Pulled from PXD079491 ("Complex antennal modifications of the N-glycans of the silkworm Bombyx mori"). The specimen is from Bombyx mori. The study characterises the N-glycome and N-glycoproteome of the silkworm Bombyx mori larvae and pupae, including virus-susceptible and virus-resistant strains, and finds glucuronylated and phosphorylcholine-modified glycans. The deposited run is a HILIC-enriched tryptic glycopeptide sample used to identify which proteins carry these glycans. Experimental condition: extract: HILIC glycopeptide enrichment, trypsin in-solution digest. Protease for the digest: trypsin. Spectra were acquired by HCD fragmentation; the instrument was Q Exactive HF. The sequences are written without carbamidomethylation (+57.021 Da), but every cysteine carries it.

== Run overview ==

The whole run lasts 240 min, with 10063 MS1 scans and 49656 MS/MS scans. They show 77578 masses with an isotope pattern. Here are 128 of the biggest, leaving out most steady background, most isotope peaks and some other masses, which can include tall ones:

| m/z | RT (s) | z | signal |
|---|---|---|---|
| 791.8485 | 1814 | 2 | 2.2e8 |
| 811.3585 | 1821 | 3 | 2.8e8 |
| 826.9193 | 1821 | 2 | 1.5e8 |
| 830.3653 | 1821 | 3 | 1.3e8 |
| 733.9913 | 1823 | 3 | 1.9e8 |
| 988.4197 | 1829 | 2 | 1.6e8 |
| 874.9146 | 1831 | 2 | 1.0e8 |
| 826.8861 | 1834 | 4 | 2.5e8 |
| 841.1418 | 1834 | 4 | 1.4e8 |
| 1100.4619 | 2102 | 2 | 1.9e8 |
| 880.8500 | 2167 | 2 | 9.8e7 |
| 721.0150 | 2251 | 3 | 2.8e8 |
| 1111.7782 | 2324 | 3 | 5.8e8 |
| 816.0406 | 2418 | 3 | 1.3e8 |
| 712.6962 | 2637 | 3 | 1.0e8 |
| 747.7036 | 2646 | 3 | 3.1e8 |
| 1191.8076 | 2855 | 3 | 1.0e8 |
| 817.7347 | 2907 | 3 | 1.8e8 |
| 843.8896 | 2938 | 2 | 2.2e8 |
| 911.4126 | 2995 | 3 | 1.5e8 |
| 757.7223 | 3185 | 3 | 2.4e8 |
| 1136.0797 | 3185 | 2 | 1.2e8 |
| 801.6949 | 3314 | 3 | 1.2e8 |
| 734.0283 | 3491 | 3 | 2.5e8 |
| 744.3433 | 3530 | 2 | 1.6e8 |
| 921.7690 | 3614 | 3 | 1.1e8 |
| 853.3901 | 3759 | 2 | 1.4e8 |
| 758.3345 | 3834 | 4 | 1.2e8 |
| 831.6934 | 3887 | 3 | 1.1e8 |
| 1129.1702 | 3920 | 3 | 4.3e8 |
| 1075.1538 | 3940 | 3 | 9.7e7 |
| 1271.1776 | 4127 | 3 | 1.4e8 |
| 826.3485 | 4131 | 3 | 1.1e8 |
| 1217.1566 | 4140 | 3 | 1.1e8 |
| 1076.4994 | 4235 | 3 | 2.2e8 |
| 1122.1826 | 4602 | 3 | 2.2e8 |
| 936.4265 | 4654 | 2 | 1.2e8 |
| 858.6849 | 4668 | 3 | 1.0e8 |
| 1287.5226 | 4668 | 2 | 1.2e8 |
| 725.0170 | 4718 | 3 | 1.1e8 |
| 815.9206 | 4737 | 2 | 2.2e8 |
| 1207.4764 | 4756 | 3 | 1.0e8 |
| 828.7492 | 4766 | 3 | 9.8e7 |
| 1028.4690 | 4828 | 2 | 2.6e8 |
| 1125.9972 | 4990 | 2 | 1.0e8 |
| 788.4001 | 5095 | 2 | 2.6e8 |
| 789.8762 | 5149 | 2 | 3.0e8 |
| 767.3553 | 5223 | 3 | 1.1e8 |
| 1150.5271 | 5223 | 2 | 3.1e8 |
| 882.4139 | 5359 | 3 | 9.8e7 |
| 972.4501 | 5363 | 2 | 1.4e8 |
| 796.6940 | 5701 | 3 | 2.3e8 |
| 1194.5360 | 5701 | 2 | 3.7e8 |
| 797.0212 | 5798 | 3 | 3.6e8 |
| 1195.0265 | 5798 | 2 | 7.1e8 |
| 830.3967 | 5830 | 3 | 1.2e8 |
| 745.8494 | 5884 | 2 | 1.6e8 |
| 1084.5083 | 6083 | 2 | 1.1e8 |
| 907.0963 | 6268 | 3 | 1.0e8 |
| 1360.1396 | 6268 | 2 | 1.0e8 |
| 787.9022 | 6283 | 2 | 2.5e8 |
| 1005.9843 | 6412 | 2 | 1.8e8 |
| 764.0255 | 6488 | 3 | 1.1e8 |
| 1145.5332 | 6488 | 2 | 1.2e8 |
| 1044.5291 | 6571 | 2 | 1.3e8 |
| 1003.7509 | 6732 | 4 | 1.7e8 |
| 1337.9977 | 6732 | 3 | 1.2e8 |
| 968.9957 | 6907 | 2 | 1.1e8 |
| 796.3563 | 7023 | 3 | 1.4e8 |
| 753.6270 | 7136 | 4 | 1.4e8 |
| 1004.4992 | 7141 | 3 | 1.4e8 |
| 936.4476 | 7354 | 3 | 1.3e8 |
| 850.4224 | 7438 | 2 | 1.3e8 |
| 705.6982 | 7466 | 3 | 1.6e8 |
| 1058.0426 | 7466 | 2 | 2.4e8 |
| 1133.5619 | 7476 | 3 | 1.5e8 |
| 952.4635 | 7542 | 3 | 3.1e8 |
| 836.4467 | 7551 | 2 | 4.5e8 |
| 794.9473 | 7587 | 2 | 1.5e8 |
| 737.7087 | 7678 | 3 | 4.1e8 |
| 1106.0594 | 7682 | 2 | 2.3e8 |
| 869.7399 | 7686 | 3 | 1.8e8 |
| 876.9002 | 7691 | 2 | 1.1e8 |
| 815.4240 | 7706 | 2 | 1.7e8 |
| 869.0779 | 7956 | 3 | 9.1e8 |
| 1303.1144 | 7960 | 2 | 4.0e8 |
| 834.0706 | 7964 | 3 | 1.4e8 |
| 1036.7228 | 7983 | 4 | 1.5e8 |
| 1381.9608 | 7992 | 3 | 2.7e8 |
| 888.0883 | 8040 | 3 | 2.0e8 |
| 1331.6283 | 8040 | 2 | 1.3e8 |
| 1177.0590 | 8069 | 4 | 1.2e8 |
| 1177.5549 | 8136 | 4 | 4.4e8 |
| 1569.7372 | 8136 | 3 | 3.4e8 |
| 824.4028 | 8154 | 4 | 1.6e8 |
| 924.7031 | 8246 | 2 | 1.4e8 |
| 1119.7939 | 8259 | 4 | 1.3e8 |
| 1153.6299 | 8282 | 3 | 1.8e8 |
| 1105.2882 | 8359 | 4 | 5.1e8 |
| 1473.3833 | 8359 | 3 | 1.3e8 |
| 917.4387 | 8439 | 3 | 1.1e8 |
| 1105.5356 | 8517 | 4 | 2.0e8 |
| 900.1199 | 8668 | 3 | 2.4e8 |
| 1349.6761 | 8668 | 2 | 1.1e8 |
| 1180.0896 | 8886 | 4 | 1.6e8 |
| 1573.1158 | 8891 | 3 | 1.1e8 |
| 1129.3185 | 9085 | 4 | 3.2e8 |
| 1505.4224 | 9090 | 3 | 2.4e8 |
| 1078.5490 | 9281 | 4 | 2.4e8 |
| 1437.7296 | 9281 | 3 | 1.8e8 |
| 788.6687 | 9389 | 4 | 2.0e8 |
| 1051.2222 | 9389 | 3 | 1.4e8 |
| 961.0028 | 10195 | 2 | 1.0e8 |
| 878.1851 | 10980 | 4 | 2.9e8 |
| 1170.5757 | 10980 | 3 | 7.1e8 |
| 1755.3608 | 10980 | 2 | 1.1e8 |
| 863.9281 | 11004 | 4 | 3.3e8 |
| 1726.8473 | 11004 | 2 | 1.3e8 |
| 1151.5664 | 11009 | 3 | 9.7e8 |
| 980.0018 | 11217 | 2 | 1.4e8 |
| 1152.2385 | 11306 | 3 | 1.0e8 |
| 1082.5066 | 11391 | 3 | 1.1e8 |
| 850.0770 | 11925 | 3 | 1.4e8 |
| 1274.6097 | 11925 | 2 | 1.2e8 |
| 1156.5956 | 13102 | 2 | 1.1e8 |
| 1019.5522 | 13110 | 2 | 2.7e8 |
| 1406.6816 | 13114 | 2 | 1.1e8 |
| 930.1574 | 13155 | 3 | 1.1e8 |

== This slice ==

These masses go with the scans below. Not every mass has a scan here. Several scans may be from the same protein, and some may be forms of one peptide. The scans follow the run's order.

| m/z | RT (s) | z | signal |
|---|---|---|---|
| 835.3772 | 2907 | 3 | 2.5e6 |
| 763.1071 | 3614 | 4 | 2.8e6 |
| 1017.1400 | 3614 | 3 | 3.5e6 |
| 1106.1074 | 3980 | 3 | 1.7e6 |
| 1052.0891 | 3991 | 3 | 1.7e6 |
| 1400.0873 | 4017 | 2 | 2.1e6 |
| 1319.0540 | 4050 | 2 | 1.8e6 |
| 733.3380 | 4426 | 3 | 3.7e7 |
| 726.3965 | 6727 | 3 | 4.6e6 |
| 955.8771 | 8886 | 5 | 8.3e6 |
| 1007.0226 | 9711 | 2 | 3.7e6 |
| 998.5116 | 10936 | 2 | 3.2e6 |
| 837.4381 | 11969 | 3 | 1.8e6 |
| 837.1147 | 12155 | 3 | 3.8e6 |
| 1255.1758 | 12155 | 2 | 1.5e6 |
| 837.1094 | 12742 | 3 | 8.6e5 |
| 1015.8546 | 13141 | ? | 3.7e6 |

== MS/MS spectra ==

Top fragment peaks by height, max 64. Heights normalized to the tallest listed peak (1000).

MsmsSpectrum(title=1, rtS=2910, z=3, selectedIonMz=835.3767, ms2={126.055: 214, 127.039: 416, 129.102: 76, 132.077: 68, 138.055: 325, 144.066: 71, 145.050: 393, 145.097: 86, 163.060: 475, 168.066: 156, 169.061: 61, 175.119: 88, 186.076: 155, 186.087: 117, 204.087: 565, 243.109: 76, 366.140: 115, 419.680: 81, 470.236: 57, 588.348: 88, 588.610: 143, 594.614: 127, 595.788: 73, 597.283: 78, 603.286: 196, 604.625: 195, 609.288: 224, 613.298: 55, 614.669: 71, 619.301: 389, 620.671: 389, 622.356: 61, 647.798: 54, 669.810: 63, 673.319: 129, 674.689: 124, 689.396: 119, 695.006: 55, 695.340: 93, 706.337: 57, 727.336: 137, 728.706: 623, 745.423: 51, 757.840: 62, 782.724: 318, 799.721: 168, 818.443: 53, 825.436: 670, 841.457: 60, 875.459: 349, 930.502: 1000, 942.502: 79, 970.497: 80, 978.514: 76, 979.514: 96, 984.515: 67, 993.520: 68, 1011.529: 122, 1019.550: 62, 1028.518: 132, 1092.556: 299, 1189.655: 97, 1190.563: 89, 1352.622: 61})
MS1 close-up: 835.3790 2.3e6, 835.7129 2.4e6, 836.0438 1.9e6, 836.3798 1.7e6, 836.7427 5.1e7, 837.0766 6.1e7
Fragment annotation: {"y1 +R": 175.119, "y6": 706.337, "y11": 1352.622, "y12^2 +T": 727.336, "a2": 129.102}
Assignment: GVSCRPHPCTKECQTDSSLER [60%]
Source protein: TRASH domain-containing protein (A0A8R2QWM3), if the peptide is right

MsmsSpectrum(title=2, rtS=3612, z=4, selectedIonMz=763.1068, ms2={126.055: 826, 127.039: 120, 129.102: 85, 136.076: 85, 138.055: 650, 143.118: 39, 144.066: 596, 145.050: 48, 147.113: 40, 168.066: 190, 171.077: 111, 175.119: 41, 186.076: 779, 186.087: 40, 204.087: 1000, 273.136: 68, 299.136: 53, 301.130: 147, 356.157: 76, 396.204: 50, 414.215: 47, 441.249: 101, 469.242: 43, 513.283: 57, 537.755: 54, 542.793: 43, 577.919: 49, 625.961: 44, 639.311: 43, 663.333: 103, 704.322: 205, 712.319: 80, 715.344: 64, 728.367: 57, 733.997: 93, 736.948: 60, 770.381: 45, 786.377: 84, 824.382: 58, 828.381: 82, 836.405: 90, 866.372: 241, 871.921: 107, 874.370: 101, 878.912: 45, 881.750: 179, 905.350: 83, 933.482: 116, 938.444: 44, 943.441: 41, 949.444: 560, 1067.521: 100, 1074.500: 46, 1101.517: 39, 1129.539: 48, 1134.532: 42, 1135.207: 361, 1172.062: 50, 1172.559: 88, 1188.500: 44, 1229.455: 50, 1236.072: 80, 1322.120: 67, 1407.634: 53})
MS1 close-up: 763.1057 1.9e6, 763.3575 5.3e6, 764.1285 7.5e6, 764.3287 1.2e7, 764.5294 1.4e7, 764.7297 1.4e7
Fragment annotation: {"y1 +K": 147.113, "y7": 663.333, "y11": 1101.517, "y12 +A": 1172.559, "y18^2": 878.912, "y24^2": 1172.062, "b2 +HY": 301.130, "b3 +L": 414.215, "b4 +V": 513.283, "b6 +SD": 715.344, "b7 +A": 786.377, "y1-18": 129.102, "b3-18": 396.204, "a2": 273.136, "oxonium HexNAc fragment": 138.055, "oxonium HexNAc fragment": 144.066, "oxonium HexNAc-2H2O": 168.066, "oxonium HexNAc-H2O": 186.076, "oxonium HexNAc": 204.087, "Y0^3": 881.750, "Y1^3": 949.444, "Y0^2": 1322.120, "internal GQ": 186.087, "immonium Y": 136.076}
Assignment: HYLVSDATGQQDGVAHETAPSGSTSK plus O-linked sugar of composition HexNAc2 (+406.159 Da), site not determined [90%]
Source protein: Uncharacterized protein (A0A8R2R270)

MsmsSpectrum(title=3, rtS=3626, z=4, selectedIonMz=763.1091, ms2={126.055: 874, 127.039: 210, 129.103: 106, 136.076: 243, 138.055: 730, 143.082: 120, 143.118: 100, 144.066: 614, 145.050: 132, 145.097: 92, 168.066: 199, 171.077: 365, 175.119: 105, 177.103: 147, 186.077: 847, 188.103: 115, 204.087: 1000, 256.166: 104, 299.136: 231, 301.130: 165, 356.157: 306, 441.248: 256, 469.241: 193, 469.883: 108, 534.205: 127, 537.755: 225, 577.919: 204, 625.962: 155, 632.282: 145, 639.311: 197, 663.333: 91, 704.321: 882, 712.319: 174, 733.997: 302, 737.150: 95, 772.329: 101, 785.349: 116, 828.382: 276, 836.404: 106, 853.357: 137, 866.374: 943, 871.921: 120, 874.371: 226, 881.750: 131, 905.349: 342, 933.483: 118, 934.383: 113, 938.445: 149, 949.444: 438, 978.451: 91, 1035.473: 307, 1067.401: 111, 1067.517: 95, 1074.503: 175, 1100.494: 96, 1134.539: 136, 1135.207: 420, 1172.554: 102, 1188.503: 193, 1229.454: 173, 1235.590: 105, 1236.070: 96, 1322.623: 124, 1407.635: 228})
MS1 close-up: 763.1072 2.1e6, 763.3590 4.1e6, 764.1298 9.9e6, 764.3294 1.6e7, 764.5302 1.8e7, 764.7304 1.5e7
Fragment annotation: nothing assigned
Assignment: unknown

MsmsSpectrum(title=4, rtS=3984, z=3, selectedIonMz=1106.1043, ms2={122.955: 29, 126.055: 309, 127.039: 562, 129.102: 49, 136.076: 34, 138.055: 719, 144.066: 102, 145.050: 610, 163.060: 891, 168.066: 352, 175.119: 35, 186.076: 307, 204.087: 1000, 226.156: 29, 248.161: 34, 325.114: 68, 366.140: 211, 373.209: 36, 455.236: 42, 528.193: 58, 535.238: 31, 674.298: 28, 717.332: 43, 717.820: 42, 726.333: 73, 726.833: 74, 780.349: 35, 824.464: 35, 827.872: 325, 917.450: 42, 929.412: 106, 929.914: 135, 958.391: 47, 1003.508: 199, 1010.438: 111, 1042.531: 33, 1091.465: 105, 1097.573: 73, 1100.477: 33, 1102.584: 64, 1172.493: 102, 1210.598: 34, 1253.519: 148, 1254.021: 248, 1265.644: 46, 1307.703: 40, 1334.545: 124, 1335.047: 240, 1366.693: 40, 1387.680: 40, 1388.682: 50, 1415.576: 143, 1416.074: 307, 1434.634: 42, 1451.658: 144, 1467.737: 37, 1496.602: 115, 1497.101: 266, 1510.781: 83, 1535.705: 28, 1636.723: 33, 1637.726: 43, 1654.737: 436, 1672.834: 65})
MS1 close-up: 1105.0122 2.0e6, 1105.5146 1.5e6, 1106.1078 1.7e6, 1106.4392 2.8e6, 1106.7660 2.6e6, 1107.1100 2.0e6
Fragment annotation: {"y4": 455.236, "y6 +FD": 717.332, "y8 +SL": 917.450, "y1-18": 129.102, "oxonium HexNAc fragment": 138.055, "oxonium HexNAc fragment": 144.066, "oxonium HexNAc-2H2O": 168.066, "oxonium HexNAc-H2O": 186.076, "oxonium HexNAc": 204.087, "oxonium HexHexNAc": 366.140, "oxonium Hex2HexNAc": 528.193, "Y0^2": 726.333, "Y1^2": 827.872, "Y2^2": 929.412, "Y3^2": 1010.438, "Y4^2": 1091.465, "Y5^2": 1172.493, "Y0": 1451.658, "Y1": 1654.737, "immonium Y": 136.076, "Y0^2 isotope": 726.833, "Y2^2 isotope": 929.914}
Assignment: YAAN(HexNAc2Hex9)DSLFDNGHK [90%]
Source protein: Cameo1 (Cameo1, D2KXB2)

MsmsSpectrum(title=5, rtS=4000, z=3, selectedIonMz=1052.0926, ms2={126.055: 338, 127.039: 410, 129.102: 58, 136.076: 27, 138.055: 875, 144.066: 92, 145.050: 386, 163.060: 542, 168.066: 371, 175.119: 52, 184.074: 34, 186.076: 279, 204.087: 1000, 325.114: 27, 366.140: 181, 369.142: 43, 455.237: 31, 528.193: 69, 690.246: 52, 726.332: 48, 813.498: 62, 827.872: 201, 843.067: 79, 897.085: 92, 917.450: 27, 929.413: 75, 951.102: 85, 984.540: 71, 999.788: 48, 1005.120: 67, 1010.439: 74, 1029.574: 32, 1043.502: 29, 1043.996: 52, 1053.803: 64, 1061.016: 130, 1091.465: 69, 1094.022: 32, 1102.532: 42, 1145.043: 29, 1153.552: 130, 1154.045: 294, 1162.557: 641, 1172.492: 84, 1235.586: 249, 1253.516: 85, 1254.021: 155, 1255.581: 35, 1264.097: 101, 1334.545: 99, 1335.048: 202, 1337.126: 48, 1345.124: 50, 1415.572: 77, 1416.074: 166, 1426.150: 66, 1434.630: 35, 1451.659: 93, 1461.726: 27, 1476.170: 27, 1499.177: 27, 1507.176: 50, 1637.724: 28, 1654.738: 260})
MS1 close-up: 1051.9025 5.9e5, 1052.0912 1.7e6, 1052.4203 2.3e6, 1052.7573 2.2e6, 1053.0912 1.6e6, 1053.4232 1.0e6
Fragment annotation: nothing assigned
Assignment: unidentified

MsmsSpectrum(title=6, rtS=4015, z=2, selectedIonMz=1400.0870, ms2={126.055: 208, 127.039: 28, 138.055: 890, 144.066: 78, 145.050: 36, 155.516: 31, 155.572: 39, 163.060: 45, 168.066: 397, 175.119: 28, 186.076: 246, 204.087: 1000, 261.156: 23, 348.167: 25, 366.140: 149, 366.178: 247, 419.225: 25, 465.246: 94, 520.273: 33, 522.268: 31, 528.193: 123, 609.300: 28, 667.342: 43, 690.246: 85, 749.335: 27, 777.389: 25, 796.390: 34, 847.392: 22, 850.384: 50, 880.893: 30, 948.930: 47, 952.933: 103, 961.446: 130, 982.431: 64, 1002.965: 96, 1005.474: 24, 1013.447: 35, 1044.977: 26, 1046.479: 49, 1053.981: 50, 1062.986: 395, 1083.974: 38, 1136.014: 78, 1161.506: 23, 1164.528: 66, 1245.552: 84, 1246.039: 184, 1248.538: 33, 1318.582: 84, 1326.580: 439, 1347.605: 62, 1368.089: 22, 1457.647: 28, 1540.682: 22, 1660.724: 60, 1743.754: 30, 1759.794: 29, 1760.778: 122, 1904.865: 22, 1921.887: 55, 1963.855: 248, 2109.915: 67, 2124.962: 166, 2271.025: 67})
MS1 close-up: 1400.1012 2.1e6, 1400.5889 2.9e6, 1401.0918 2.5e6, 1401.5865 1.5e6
Fragment annotation: {"y2 +NK": 261.156, "y4 +SA": 419.225, "y5 +T": 520.273, "y6 +F": 667.342, "y7 +E": 796.390, "y9 +SY": 1046.479, "y10 +D": 1161.506, "y11 +S": 1248.538, "oxonium HexNAc fragment": 138.055, "oxonium HexNAc fragment": 144.066, "oxonium HexNAc-2H2O": 168.066, "oxonium HexNAc-H2O": 186.076, "oxonium HexNAc": 204.087, "oxonium HexHexNAc": 366.140, "oxonium Hex2HexNAc": 528.193, "Y0^2": 880.893, "Y1^2": 982.431, "Y2^2": 1083.974, "Y0": 1760.778, "Y1": 1963.855, "Y1+Fuc": 2109.915}
Assignment: GINN(HexNAc2Hex3Fuc1)NSDSYEFTSANK [90%]
Source protein: Serpin-6 (100126553, A8IE37)

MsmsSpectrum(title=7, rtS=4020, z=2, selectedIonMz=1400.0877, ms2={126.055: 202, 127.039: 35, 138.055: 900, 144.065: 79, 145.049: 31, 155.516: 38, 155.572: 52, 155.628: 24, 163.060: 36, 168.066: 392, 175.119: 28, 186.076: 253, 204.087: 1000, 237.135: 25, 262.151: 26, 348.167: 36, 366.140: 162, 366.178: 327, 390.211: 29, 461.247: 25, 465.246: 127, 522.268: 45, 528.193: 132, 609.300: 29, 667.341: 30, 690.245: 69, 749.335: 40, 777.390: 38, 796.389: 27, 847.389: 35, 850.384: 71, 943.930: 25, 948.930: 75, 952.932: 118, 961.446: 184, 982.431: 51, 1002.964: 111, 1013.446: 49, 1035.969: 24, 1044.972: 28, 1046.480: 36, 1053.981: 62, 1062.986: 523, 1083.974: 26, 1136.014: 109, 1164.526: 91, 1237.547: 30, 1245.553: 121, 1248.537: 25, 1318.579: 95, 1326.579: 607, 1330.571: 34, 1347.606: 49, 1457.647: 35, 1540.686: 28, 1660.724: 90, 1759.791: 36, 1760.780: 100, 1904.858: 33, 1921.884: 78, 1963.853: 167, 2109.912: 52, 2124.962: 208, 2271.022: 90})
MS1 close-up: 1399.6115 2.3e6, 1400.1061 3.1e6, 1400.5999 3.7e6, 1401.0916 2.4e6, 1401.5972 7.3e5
Fragment annotation: {"y6": 667.341, "y7 +E": 796.389, "y9 +SY": 1046.480, "y11 +SD": 1248.537, "oxonium HexNAc fragment": 138.055, "oxonium HexNAc fragment": 144.065, "oxonium HexNAc-2H2O": 168.066, "oxonium HexNAc-H2O": 186.076, "oxonium HexNAc": 204.087, "oxonium HexHexNAc": 366.140, "oxonium Hex2HexNAc": 528.193, "Y1^2": 982.431, "Y2^2": 1083.974, "Y0": 1760.780, "Y1": 1963.853, "Y1+Fuc": 2109.912}
Assignment: GINNNSDSYEFTSANK with an N-glycan of about 1038 Da, composition not settled [90%]
Source protein: Serpin-6 (100126553, A8IE37)

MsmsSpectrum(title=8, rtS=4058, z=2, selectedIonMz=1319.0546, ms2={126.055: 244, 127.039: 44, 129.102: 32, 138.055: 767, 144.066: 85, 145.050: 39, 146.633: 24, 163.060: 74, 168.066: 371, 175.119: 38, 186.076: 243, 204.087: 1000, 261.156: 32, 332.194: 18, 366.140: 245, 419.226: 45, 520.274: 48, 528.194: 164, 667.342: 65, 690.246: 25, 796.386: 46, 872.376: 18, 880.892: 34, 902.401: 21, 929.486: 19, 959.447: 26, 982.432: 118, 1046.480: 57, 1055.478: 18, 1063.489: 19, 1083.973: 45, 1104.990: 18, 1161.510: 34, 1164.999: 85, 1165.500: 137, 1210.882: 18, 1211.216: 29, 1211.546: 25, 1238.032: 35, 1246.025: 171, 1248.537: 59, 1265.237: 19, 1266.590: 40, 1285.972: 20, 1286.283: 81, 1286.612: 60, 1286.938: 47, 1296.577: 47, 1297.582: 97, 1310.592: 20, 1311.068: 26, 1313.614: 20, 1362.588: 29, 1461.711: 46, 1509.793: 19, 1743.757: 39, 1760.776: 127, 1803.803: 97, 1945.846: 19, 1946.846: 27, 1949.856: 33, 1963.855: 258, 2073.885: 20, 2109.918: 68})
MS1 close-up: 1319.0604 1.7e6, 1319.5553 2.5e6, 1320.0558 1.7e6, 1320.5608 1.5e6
Fragment annotation: {"y2 +NK": 261.156, "y3 +A": 332.194, "y4 +S": 419.226, "y5 +T": 520.274, "y6 +F": 667.342, "y7 +E": 796.386, "y8 +Y": 959.447, "y9 +S": 1046.480, "y10 +D": 1161.510, "y11 +S": 1248.537, "y12 +N": 1362.588, "y1-18": 129.102, "oxonium HexNAc fragment": 138.055, "oxonium HexNAc fragment": 144.066, "oxonium HexNAc-2H2O": 168.066, "oxonium HexNAc-H2O": 186.076, "oxonium HexNAc": 204.087, "oxonium HexHexNAc": 366.140, "oxonium Hex2HexNAc": 528.194, "Y0^2": 880.892, "Y1^2": 982.432, "Y2^2": 1083.973, "Y3^2": 1164.999, "Y4^2": 1246.025, "Y0": 1760.776, "Y1": 1963.855, "Y1+Fuc": 2109.918, "Y3^2 isotope": 1165.500}
Assignment: GINN(HexNAc2Hex2Fuc1)NSDSYEFTSANK [90%]
Source protein: Serpin-6 (100126553, A8IE37)

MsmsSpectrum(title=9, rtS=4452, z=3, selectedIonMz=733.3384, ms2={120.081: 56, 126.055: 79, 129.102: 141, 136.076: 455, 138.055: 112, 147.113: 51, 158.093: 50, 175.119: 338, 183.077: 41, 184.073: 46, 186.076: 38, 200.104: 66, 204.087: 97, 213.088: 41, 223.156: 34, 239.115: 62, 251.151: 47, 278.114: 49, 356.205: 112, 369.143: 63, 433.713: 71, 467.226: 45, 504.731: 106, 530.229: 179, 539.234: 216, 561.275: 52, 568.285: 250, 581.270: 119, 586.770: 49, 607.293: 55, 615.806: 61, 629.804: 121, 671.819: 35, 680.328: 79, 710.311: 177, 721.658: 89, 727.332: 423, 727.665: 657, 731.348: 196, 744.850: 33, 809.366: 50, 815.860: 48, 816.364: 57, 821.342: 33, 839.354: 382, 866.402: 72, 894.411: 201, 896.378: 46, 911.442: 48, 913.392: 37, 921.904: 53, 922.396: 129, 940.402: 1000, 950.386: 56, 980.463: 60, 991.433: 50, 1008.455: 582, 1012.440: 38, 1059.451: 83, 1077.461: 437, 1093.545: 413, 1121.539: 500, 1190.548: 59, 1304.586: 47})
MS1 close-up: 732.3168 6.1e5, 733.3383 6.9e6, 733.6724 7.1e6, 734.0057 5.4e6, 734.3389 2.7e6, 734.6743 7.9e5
Fragment annotation: nothing assigned
Assignment: unidentified

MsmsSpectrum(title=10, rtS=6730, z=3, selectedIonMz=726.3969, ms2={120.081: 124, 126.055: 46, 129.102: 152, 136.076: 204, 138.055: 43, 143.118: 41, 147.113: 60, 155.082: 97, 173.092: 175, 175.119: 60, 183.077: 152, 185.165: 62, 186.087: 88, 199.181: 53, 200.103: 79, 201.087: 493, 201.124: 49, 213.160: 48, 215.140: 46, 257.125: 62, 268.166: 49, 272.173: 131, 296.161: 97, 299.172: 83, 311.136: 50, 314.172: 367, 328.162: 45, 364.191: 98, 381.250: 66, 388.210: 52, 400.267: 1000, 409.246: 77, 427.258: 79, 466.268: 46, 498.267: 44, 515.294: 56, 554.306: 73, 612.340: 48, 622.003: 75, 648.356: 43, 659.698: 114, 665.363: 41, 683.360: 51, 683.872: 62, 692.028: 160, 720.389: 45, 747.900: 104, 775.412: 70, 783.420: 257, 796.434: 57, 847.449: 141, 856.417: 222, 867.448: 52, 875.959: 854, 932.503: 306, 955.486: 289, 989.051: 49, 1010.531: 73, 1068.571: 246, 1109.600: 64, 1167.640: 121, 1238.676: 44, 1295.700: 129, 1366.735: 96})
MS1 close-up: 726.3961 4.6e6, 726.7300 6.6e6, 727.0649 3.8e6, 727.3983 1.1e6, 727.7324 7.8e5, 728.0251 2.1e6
Fragment annotation: {"y1 +K": 147.113, "y3 +PR": 400.267, "y4 +D": 515.294, "y6^2 +PD": 364.191, "y7 +E": 856.417, "y8 +V": 955.486, "y9 +I": 1068.571, "y10 +V": 1167.640, "y11 +A": 1238.676, "y12 +G": 1295.700, "y12^2": 648.356, "y13 +A": 1366.735, "y13^2": 683.872, "y14^2 +Q": 747.900, "y15^2 +A": 783.420, "y16^2 +Q": 847.449, "y17^2 +G": 875.959, "y18^2 +L": 932.503, "y18^3": 622.003, "y19^2 +L": 989.051, "y19^3": 659.698, "b2 +EA": 201.087, "b3 +L": 314.172, "b4 +L": 427.258, "b6 +GQ": 612.340, "b11": 1010.531, "b12 +V": 1109.600, "y1-18": 129.102, "y4-17": 498.267, "y17-17^2": 867.448, "b2-18": 183.077, "b3-18": 296.161, "b4-18": 409.246, "b5-18": 466.268, "b7-18": 665.363, "a2": 173.092, "p-18^3": 720.389, "internal VI-28": 185.165, "internal GQ": 186.087, "internal QA": 200.103, "internal VI": 213.160, "internal GQA": 257.125, "internal LGQ": 299.172, "internal QAQ": 328.162}
Assignment: EALLGQAQAGAVIVEPDDPRK [99%]
Source protein: Rho GDP-dissociation inhibitor 3 (A0A8R2M3G1)

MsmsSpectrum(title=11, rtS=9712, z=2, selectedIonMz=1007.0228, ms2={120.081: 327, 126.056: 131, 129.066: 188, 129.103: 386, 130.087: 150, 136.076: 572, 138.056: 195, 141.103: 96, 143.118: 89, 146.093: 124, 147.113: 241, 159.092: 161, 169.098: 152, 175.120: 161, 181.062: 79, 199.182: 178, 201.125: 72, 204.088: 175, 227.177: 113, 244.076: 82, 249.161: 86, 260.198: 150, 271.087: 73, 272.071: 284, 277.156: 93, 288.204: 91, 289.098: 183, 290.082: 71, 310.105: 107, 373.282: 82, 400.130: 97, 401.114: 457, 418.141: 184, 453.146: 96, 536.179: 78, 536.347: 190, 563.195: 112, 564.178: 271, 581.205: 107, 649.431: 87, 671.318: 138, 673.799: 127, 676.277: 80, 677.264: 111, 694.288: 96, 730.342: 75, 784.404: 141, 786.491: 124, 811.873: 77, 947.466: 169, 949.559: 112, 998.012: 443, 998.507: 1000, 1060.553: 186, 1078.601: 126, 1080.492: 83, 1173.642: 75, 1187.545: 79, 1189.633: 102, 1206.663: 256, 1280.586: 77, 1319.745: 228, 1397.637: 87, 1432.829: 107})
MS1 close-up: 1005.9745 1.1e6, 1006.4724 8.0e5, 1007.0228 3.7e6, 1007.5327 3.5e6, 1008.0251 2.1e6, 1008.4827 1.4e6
Fragment annotation: {"y1 +K": 147.113, "y2 +L": 260.198, "y3 +L": 373.282, "y4 +Y": 536.347, "y5 +I": 649.431, "y6 +H": 786.491, "y7 +Y": 949.559, "y8 +E": 1078.601, "y9 +Q": 1206.663, "y10 +I": 1319.745, "y11 +L": 1432.829, "b2 +QC": 289.098, "b3 +E": 418.141, "b4 +Y": 581.205, "b5 +L": 694.288, "y1-18": 129.103, "y1-17": 130.087, "y9-17": 1189.633, "b2-18": 271.087, "b2-17": 272.071, "b3-18": 400.130, "b3-17": 401.114, "b4-18": 563.195, "b4-17": 564.178, "b5-18": 676.277, "b5-17": 677.264, "b10-18^2": 673.799, "b11-18^2": 730.342, "b12-18^2": 811.873, "p-18^2": 998.012, "p-17^2": 998.507, "internal LI-28": 199.182, "internal LI": 227.177, "internal YL-28": 249.161, "internal YL": 277.156, "internal CE": 290.082, "internal CEY": 453.146, "immonium Y": 136.076}
Assignment: QCEYLIQEYHIYLLK [99%]
Source protein: Aspartate aminotransferase (A0A8R1WID8)

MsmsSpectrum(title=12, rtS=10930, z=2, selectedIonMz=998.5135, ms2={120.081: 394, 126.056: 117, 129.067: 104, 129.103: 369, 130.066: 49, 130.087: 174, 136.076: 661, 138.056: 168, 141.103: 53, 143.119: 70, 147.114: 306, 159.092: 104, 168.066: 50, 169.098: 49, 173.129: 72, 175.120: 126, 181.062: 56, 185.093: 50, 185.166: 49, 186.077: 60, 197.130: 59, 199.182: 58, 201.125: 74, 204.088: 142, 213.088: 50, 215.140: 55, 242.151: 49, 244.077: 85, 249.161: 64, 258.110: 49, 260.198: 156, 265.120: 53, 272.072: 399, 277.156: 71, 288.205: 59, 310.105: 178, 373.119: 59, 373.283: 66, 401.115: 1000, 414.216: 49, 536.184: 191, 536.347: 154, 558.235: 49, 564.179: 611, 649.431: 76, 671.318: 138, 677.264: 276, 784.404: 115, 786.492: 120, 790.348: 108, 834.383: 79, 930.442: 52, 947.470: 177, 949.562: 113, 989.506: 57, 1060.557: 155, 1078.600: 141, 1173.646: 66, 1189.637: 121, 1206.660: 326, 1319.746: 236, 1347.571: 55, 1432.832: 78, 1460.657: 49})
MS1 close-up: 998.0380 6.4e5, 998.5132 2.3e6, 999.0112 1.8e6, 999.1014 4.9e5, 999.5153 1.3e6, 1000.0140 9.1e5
Against scan 11, the neutral mass is about 17.02 Da lighter. Shared peaks include that scan's y4, y5, y6, y7, y8, y9, y10 and y11. Moved by the same mass: scan 11's b2 to 272.072, b3 to 401.115, b4 to 564.179, b5 to 677.264.
Fragment annotation: {"y1 +K": 147.114, "y2 +L": 260.198, "y3 +L": 373.283, "y4 +Y": 536.347, "y5 +I": 649.431, "y6 +H": 786.492, "y7 +Y": 949.562, "y8 +E": 1078.600, "y9 +Q": 1206.660, "y10 +I": 1319.746, "y11 +L": 1432.832, "b2 +(pyro)-QC": 272.072, "b3 +E": 401.115, "b4 +Y": 564.179, "b5 +L": 677.264, "b6 +I": 790.348, "b10": 1347.571, "b11 +I": 1460.657, "y1-18": 129.103, "y1-17": 130.087, "y9-17": 1189.637, "a2": 244.077, "a3": 373.119, "a4": 536.184, "p-18^2": 989.506, "internal IQ": 242.151, "internal YL-28": 249.161, "internal QE": 258.110, "internal YL": 277.156, "internal YHI": 414.216, "internal QEYH": 558.235, "immonium Y": 136.076}
Assignment: (pyro)-QCEYLIQEYHIYLLK [99%]
Source protein: Aspartate aminotransferase (A0A8R1WID8)

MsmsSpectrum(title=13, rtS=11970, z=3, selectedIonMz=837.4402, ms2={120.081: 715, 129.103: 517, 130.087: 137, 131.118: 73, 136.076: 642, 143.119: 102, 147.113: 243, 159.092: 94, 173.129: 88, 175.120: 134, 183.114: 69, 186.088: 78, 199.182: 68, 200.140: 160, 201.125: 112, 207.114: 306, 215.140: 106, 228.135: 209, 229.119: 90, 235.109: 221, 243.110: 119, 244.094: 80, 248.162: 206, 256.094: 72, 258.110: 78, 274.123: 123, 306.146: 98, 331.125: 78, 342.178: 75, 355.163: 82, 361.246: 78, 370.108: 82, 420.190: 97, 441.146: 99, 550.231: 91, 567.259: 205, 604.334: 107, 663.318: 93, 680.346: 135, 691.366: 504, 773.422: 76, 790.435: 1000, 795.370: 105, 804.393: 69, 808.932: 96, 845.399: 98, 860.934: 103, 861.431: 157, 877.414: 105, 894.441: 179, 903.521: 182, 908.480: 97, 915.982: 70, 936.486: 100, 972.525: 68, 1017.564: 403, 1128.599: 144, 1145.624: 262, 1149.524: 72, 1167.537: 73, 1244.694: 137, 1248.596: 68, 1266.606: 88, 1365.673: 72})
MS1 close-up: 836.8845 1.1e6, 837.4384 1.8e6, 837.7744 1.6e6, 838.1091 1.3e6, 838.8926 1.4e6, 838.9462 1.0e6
Fragment annotation: {"y1 +K": 147.113, "y2 +T": 248.162, "y3 +I": 361.246, "y5 +NE": 604.334, "y6 +S": 691.366, "y7 +V": 790.435, "y8 +I": 903.521, "y9 +N": 1017.564, "y10 +Q": 1145.624, "y11 +V": 1244.694, "y15^2": 808.932, "y17^2 +DV": 915.982, "y18^2 +I": 972.525, "b2 +SF": 235.109, "b3 +A": 306.146, "b4 +N": 420.190, "b5 +F": 567.259, "b6 +I": 680.346, "b7 +D": 795.370, "b8 +V": 894.441, "b11 +N(deam)GT": 1167.537, "b12 +V": 1266.606, "b13 +V": 1365.673, "y1-18": 129.103, "y1-17": 130.087, "y10-17": 1128.599, "b5-17": 550.231, "b6-17": 663.318, "b8-17": 877.414, "b11-18": 1149.524, "b12-18": 1248.596, "a2": 207.114, "internal TV-28": 173.129, "internal TV-18": 183.114, "internal AN": 186.088, "internal VQ-28": 200.140, "internal TV": 201.125, "internal IT": 215.140, "internal VQ": 228.135, "internal ID": 229.119, "internal QN": 243.110, "internal NE": 244.094, "internal SNE": 331.125, "internal VQN": 342.178, "immonium F": 120.081}
Assignment: SFANFIDVN(deam)GTVVQNIVSNEITK [95%]
Source protein: Signal peptidase complex subunit 2 (692906, Q2F5W0)

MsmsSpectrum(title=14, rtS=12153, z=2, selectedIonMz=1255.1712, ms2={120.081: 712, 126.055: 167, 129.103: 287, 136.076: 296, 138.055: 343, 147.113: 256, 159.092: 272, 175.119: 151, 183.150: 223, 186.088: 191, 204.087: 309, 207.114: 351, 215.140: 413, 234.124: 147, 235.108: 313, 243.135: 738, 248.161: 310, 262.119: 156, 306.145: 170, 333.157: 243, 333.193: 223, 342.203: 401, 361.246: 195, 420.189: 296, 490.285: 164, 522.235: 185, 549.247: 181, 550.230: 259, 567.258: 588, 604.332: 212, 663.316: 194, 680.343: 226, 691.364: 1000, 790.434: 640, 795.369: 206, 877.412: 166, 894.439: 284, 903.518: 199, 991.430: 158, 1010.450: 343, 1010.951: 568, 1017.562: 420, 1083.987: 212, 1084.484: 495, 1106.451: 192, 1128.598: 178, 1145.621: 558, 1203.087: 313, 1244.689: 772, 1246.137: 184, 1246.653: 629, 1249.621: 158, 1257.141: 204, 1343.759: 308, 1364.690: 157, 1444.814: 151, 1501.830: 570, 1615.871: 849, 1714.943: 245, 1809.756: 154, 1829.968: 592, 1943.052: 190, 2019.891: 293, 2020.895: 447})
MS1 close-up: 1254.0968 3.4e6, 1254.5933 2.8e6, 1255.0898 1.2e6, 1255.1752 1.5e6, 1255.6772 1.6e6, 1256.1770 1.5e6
Compared with scan 13, the neutral mass is about 0.97 Da lighter. Recurring here: that scan's y3, y5, y6, y7, y8, y9, y10 and y11. Shifted by that mass: scan 13's b13 to 1364.690.
Fragment annotation: {"y1 +K": 147.113, "y2 +T": 248.161, "y3 +I": 361.246, "y4 +E": 490.285, "y5 +N": 604.332, "y6 +S": 691.364, "y7 +V": 790.434, "y8 +I": 903.518, "y9 +N": 1017.562, "y10 +Q": 1145.621, "y11 +V": 1244.689, "y12 +V": 1343.759, "y13 +T": 1444.814, "y14 +G": 1501.830, "y15 +N": 1615.871, "y16 +V": 1714.943, "y17 +D": 1829.968, "y18 +I": 1943.052, "b2 +SF": 235.108, "b3 +A": 306.145, "b4 +N": 420.189, "b5 +F": 567.258, "b6 +I": 680.343, "b7 +D": 795.369, "b8 +V": 894.439, "b13": 1364.690, "y1-18": 129.103, "y10-17": 1128.598, "b5-18": 549.247, "b5-17": 550.230, "b6-17": 663.316, "b8-17": 877.412, "a2": 207.114, "p-17^2": 1246.653, "internal AN": 186.088, "internal IT": 215.140, "internal NF-28": 234.124, "internal EI": 243.135, "internal NF": 262.119, "internal FAN": 333.157, "immonium F": 120.081}
Assignment: SFANFIDVNGTVVQNIVSNEITK [99%]
Source protein: Signal peptidase complex subunit 2 (692906, Q2F5W0)

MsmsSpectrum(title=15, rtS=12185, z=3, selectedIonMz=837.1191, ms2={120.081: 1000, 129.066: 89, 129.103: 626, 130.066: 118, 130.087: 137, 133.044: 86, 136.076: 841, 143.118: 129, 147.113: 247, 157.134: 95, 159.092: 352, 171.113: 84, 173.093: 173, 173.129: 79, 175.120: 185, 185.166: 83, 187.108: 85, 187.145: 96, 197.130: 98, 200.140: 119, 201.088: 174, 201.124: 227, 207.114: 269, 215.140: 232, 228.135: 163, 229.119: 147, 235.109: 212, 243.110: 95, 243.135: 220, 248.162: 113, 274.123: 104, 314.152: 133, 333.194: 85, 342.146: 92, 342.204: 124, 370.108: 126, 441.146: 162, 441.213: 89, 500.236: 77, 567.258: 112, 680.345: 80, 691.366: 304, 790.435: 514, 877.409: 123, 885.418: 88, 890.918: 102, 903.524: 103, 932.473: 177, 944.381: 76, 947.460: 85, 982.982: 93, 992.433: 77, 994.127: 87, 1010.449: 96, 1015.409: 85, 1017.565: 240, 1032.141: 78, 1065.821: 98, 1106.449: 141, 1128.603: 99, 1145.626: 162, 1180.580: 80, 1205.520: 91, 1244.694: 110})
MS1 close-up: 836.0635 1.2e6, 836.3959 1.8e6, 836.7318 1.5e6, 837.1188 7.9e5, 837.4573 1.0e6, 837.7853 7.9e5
Same neutral mass as scan 14, at another charge. Shared peaks include scan 14's y1, y2, y6, y7, y8, y9, y10 and y11.
Fragment annotation: {"y1 +K": 147.113, "y2 +T": 248.162, "y6": 691.366, "y7 +V": 790.435, "y8 +I": 903.524, "y9 +N": 1017.565, "y10 +Q": 1145.626, "y11 +V": 1244.694, "b2 +SF": 235.109, "b5 +ANF": 567.258, "b6 +I": 680.345, "y1-18": 129.103, "y1-17": 130.087, "y10-17": 1128.603, "b8-17": 877.409, "a2": 207.114, "immonium F": 120.081}
Assignment: SFANFIDVNGTVVQNIVSNEITK [99%]
Source protein: Signal peptidase complex subunit 2 (692906, Q2F5W0)

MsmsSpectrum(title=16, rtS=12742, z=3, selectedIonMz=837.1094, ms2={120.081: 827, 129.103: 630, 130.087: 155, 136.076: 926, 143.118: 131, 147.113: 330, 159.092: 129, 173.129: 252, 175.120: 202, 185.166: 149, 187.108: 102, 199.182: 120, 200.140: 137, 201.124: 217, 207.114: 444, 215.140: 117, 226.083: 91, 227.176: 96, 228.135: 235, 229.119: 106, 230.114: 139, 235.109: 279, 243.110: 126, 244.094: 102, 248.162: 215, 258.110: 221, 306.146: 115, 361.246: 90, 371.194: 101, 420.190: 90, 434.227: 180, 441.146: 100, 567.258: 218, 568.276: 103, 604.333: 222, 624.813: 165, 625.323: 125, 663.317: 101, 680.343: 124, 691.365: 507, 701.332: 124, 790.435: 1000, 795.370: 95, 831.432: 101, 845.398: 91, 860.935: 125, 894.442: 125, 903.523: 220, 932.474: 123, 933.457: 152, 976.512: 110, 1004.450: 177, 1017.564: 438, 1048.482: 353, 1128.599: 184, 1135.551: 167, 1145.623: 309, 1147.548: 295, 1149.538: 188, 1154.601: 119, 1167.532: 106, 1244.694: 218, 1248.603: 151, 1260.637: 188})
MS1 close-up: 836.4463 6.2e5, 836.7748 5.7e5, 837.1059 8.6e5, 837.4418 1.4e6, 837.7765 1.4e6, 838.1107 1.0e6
The same neutral mass as scan 14, at another charge, but 10 min later. Recurring here: scan 14's y3, y5, y6, y7, y8, y9, y10 and y11.
Fragment annotation: {"y1 +K": 147.113, "y2 +T": 248.162, "y3 +I": 361.246, "y5 +NE": 604.333, "y6 +S": 691.365, "y7 +V": 790.435, "y8 +I": 903.523, "y9 +N": 1017.564, "y10 +Q": 1145.623, "y11 +V": 1244.694, "b2 +SF": 235.109, "b3 +A": 306.146, "b4 +N": 420.190, "b5 +F": 567.258, "b6 +I": 680.343, "b7 +D": 795.370, "b8 +V": 894.442, "y1-18": 129.103, "y1-17": 130.087, "y10-17": 1128.599, "b6-17": 663.317, "b10-17": 1048.482, "b12-17": 1248.603, "a2": 207.114, "p-17^3": 831.432, "internal TV-28": 173.129, "internal VS": 187.108, "internal VQ-28": 200.140, "internal TV": 201.124, "internal IT": 215.140, "internal NE-18": 226.083, "internal VQ": 228.135, "internal ID": 229.119, "internal QN": 243.110, "internal NE": 244.094, "immonium F": 120.081}
Assignment: SFANFIDVNGTVVQNIVSNEITK [99%]
Source protein: Signal peptidase complex subunit 2 (692906, Q2F5W0)

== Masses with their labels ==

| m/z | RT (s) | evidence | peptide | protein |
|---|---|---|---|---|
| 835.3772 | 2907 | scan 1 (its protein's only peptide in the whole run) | GVSCRPHPCTKECQTDSSLER (uncertain) | TRASH domain-containing protein (A0A8R2QWM3), if the peptide is right (rests on one peptide) |
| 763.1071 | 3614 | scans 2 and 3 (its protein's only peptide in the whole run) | HYLVSDATGQQDGVAHETAPSGSTSK, carrying O-linked sugar of composition HexNAc2 (+406.159 Da) at an undetermined site | Uncharacterized protein (A0A8R2R270) (rests on one peptide) |
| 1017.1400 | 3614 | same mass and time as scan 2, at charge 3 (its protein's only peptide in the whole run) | HYLVSDATGQQDGVAHETAPSGSTSK with O-linked sugar of composition HexNAc2 (+406.159 Da); the site is not settled | Uncharacterized protein (A0A8R2R270) (rests on one peptide) |
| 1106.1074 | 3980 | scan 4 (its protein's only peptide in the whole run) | YAAN(HexNAc2Hex9)DSLFDNGHK | Cameo1 (rests on one peptide) |
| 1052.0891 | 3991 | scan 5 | unassigned | - |
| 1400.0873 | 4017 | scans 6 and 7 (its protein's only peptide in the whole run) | GINN(HexNAc2Hex3Fuc1)NSDSYEFTSANK | Serpin-6 (A8IE37) (rests on one peptide) |
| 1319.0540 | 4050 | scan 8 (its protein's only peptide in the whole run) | GINN(HexNAc2Hex2Fuc1)NSDSYEFTSANK | Serpin-6 (A8IE37) (rests on one peptide) |
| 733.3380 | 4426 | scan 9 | unassigned | - |
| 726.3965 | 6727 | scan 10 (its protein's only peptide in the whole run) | EALLGQAQAGAVIVEPDDPRK | Rho GDP-dissociation inhibitor 3 (A0A8R2M3G1) (rests on one peptide) |
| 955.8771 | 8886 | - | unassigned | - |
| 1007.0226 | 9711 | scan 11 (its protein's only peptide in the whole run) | QCEYLIQEYHIYLLK | Aspartate aminotransferase (A0A8R1WID8) (rests on one peptide) |
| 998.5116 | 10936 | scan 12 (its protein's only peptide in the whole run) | (pyro)-QCEYLIQEYHIYLLK | Aspartate aminotransferase (A0A8R1WID8) (rests on one peptide) |
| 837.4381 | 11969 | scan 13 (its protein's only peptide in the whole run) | SFANFIDVN(deam)GTVVQNIVSNEITK | Signal peptidase complex subunit 2 (Q2F5W0) (rests on one peptide) |
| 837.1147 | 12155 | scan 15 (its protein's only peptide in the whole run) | SFANFIDVNGTVVQNIVSNEITK | Signal peptidase complex subunit 2 (Q2F5W0) (rests on one peptide) |
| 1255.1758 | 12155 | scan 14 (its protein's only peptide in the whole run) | SFANFIDVNGTVVQNIVSNEITK | Signal peptidase complex subunit 2 (Q2F5W0) (rests on one peptide) |
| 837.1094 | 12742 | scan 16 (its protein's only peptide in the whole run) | SFANFIDVNGTVVQNIVSNEITK | Signal peptidase complex subunit 2 (Q2F5W0) (rests on one peptide) |
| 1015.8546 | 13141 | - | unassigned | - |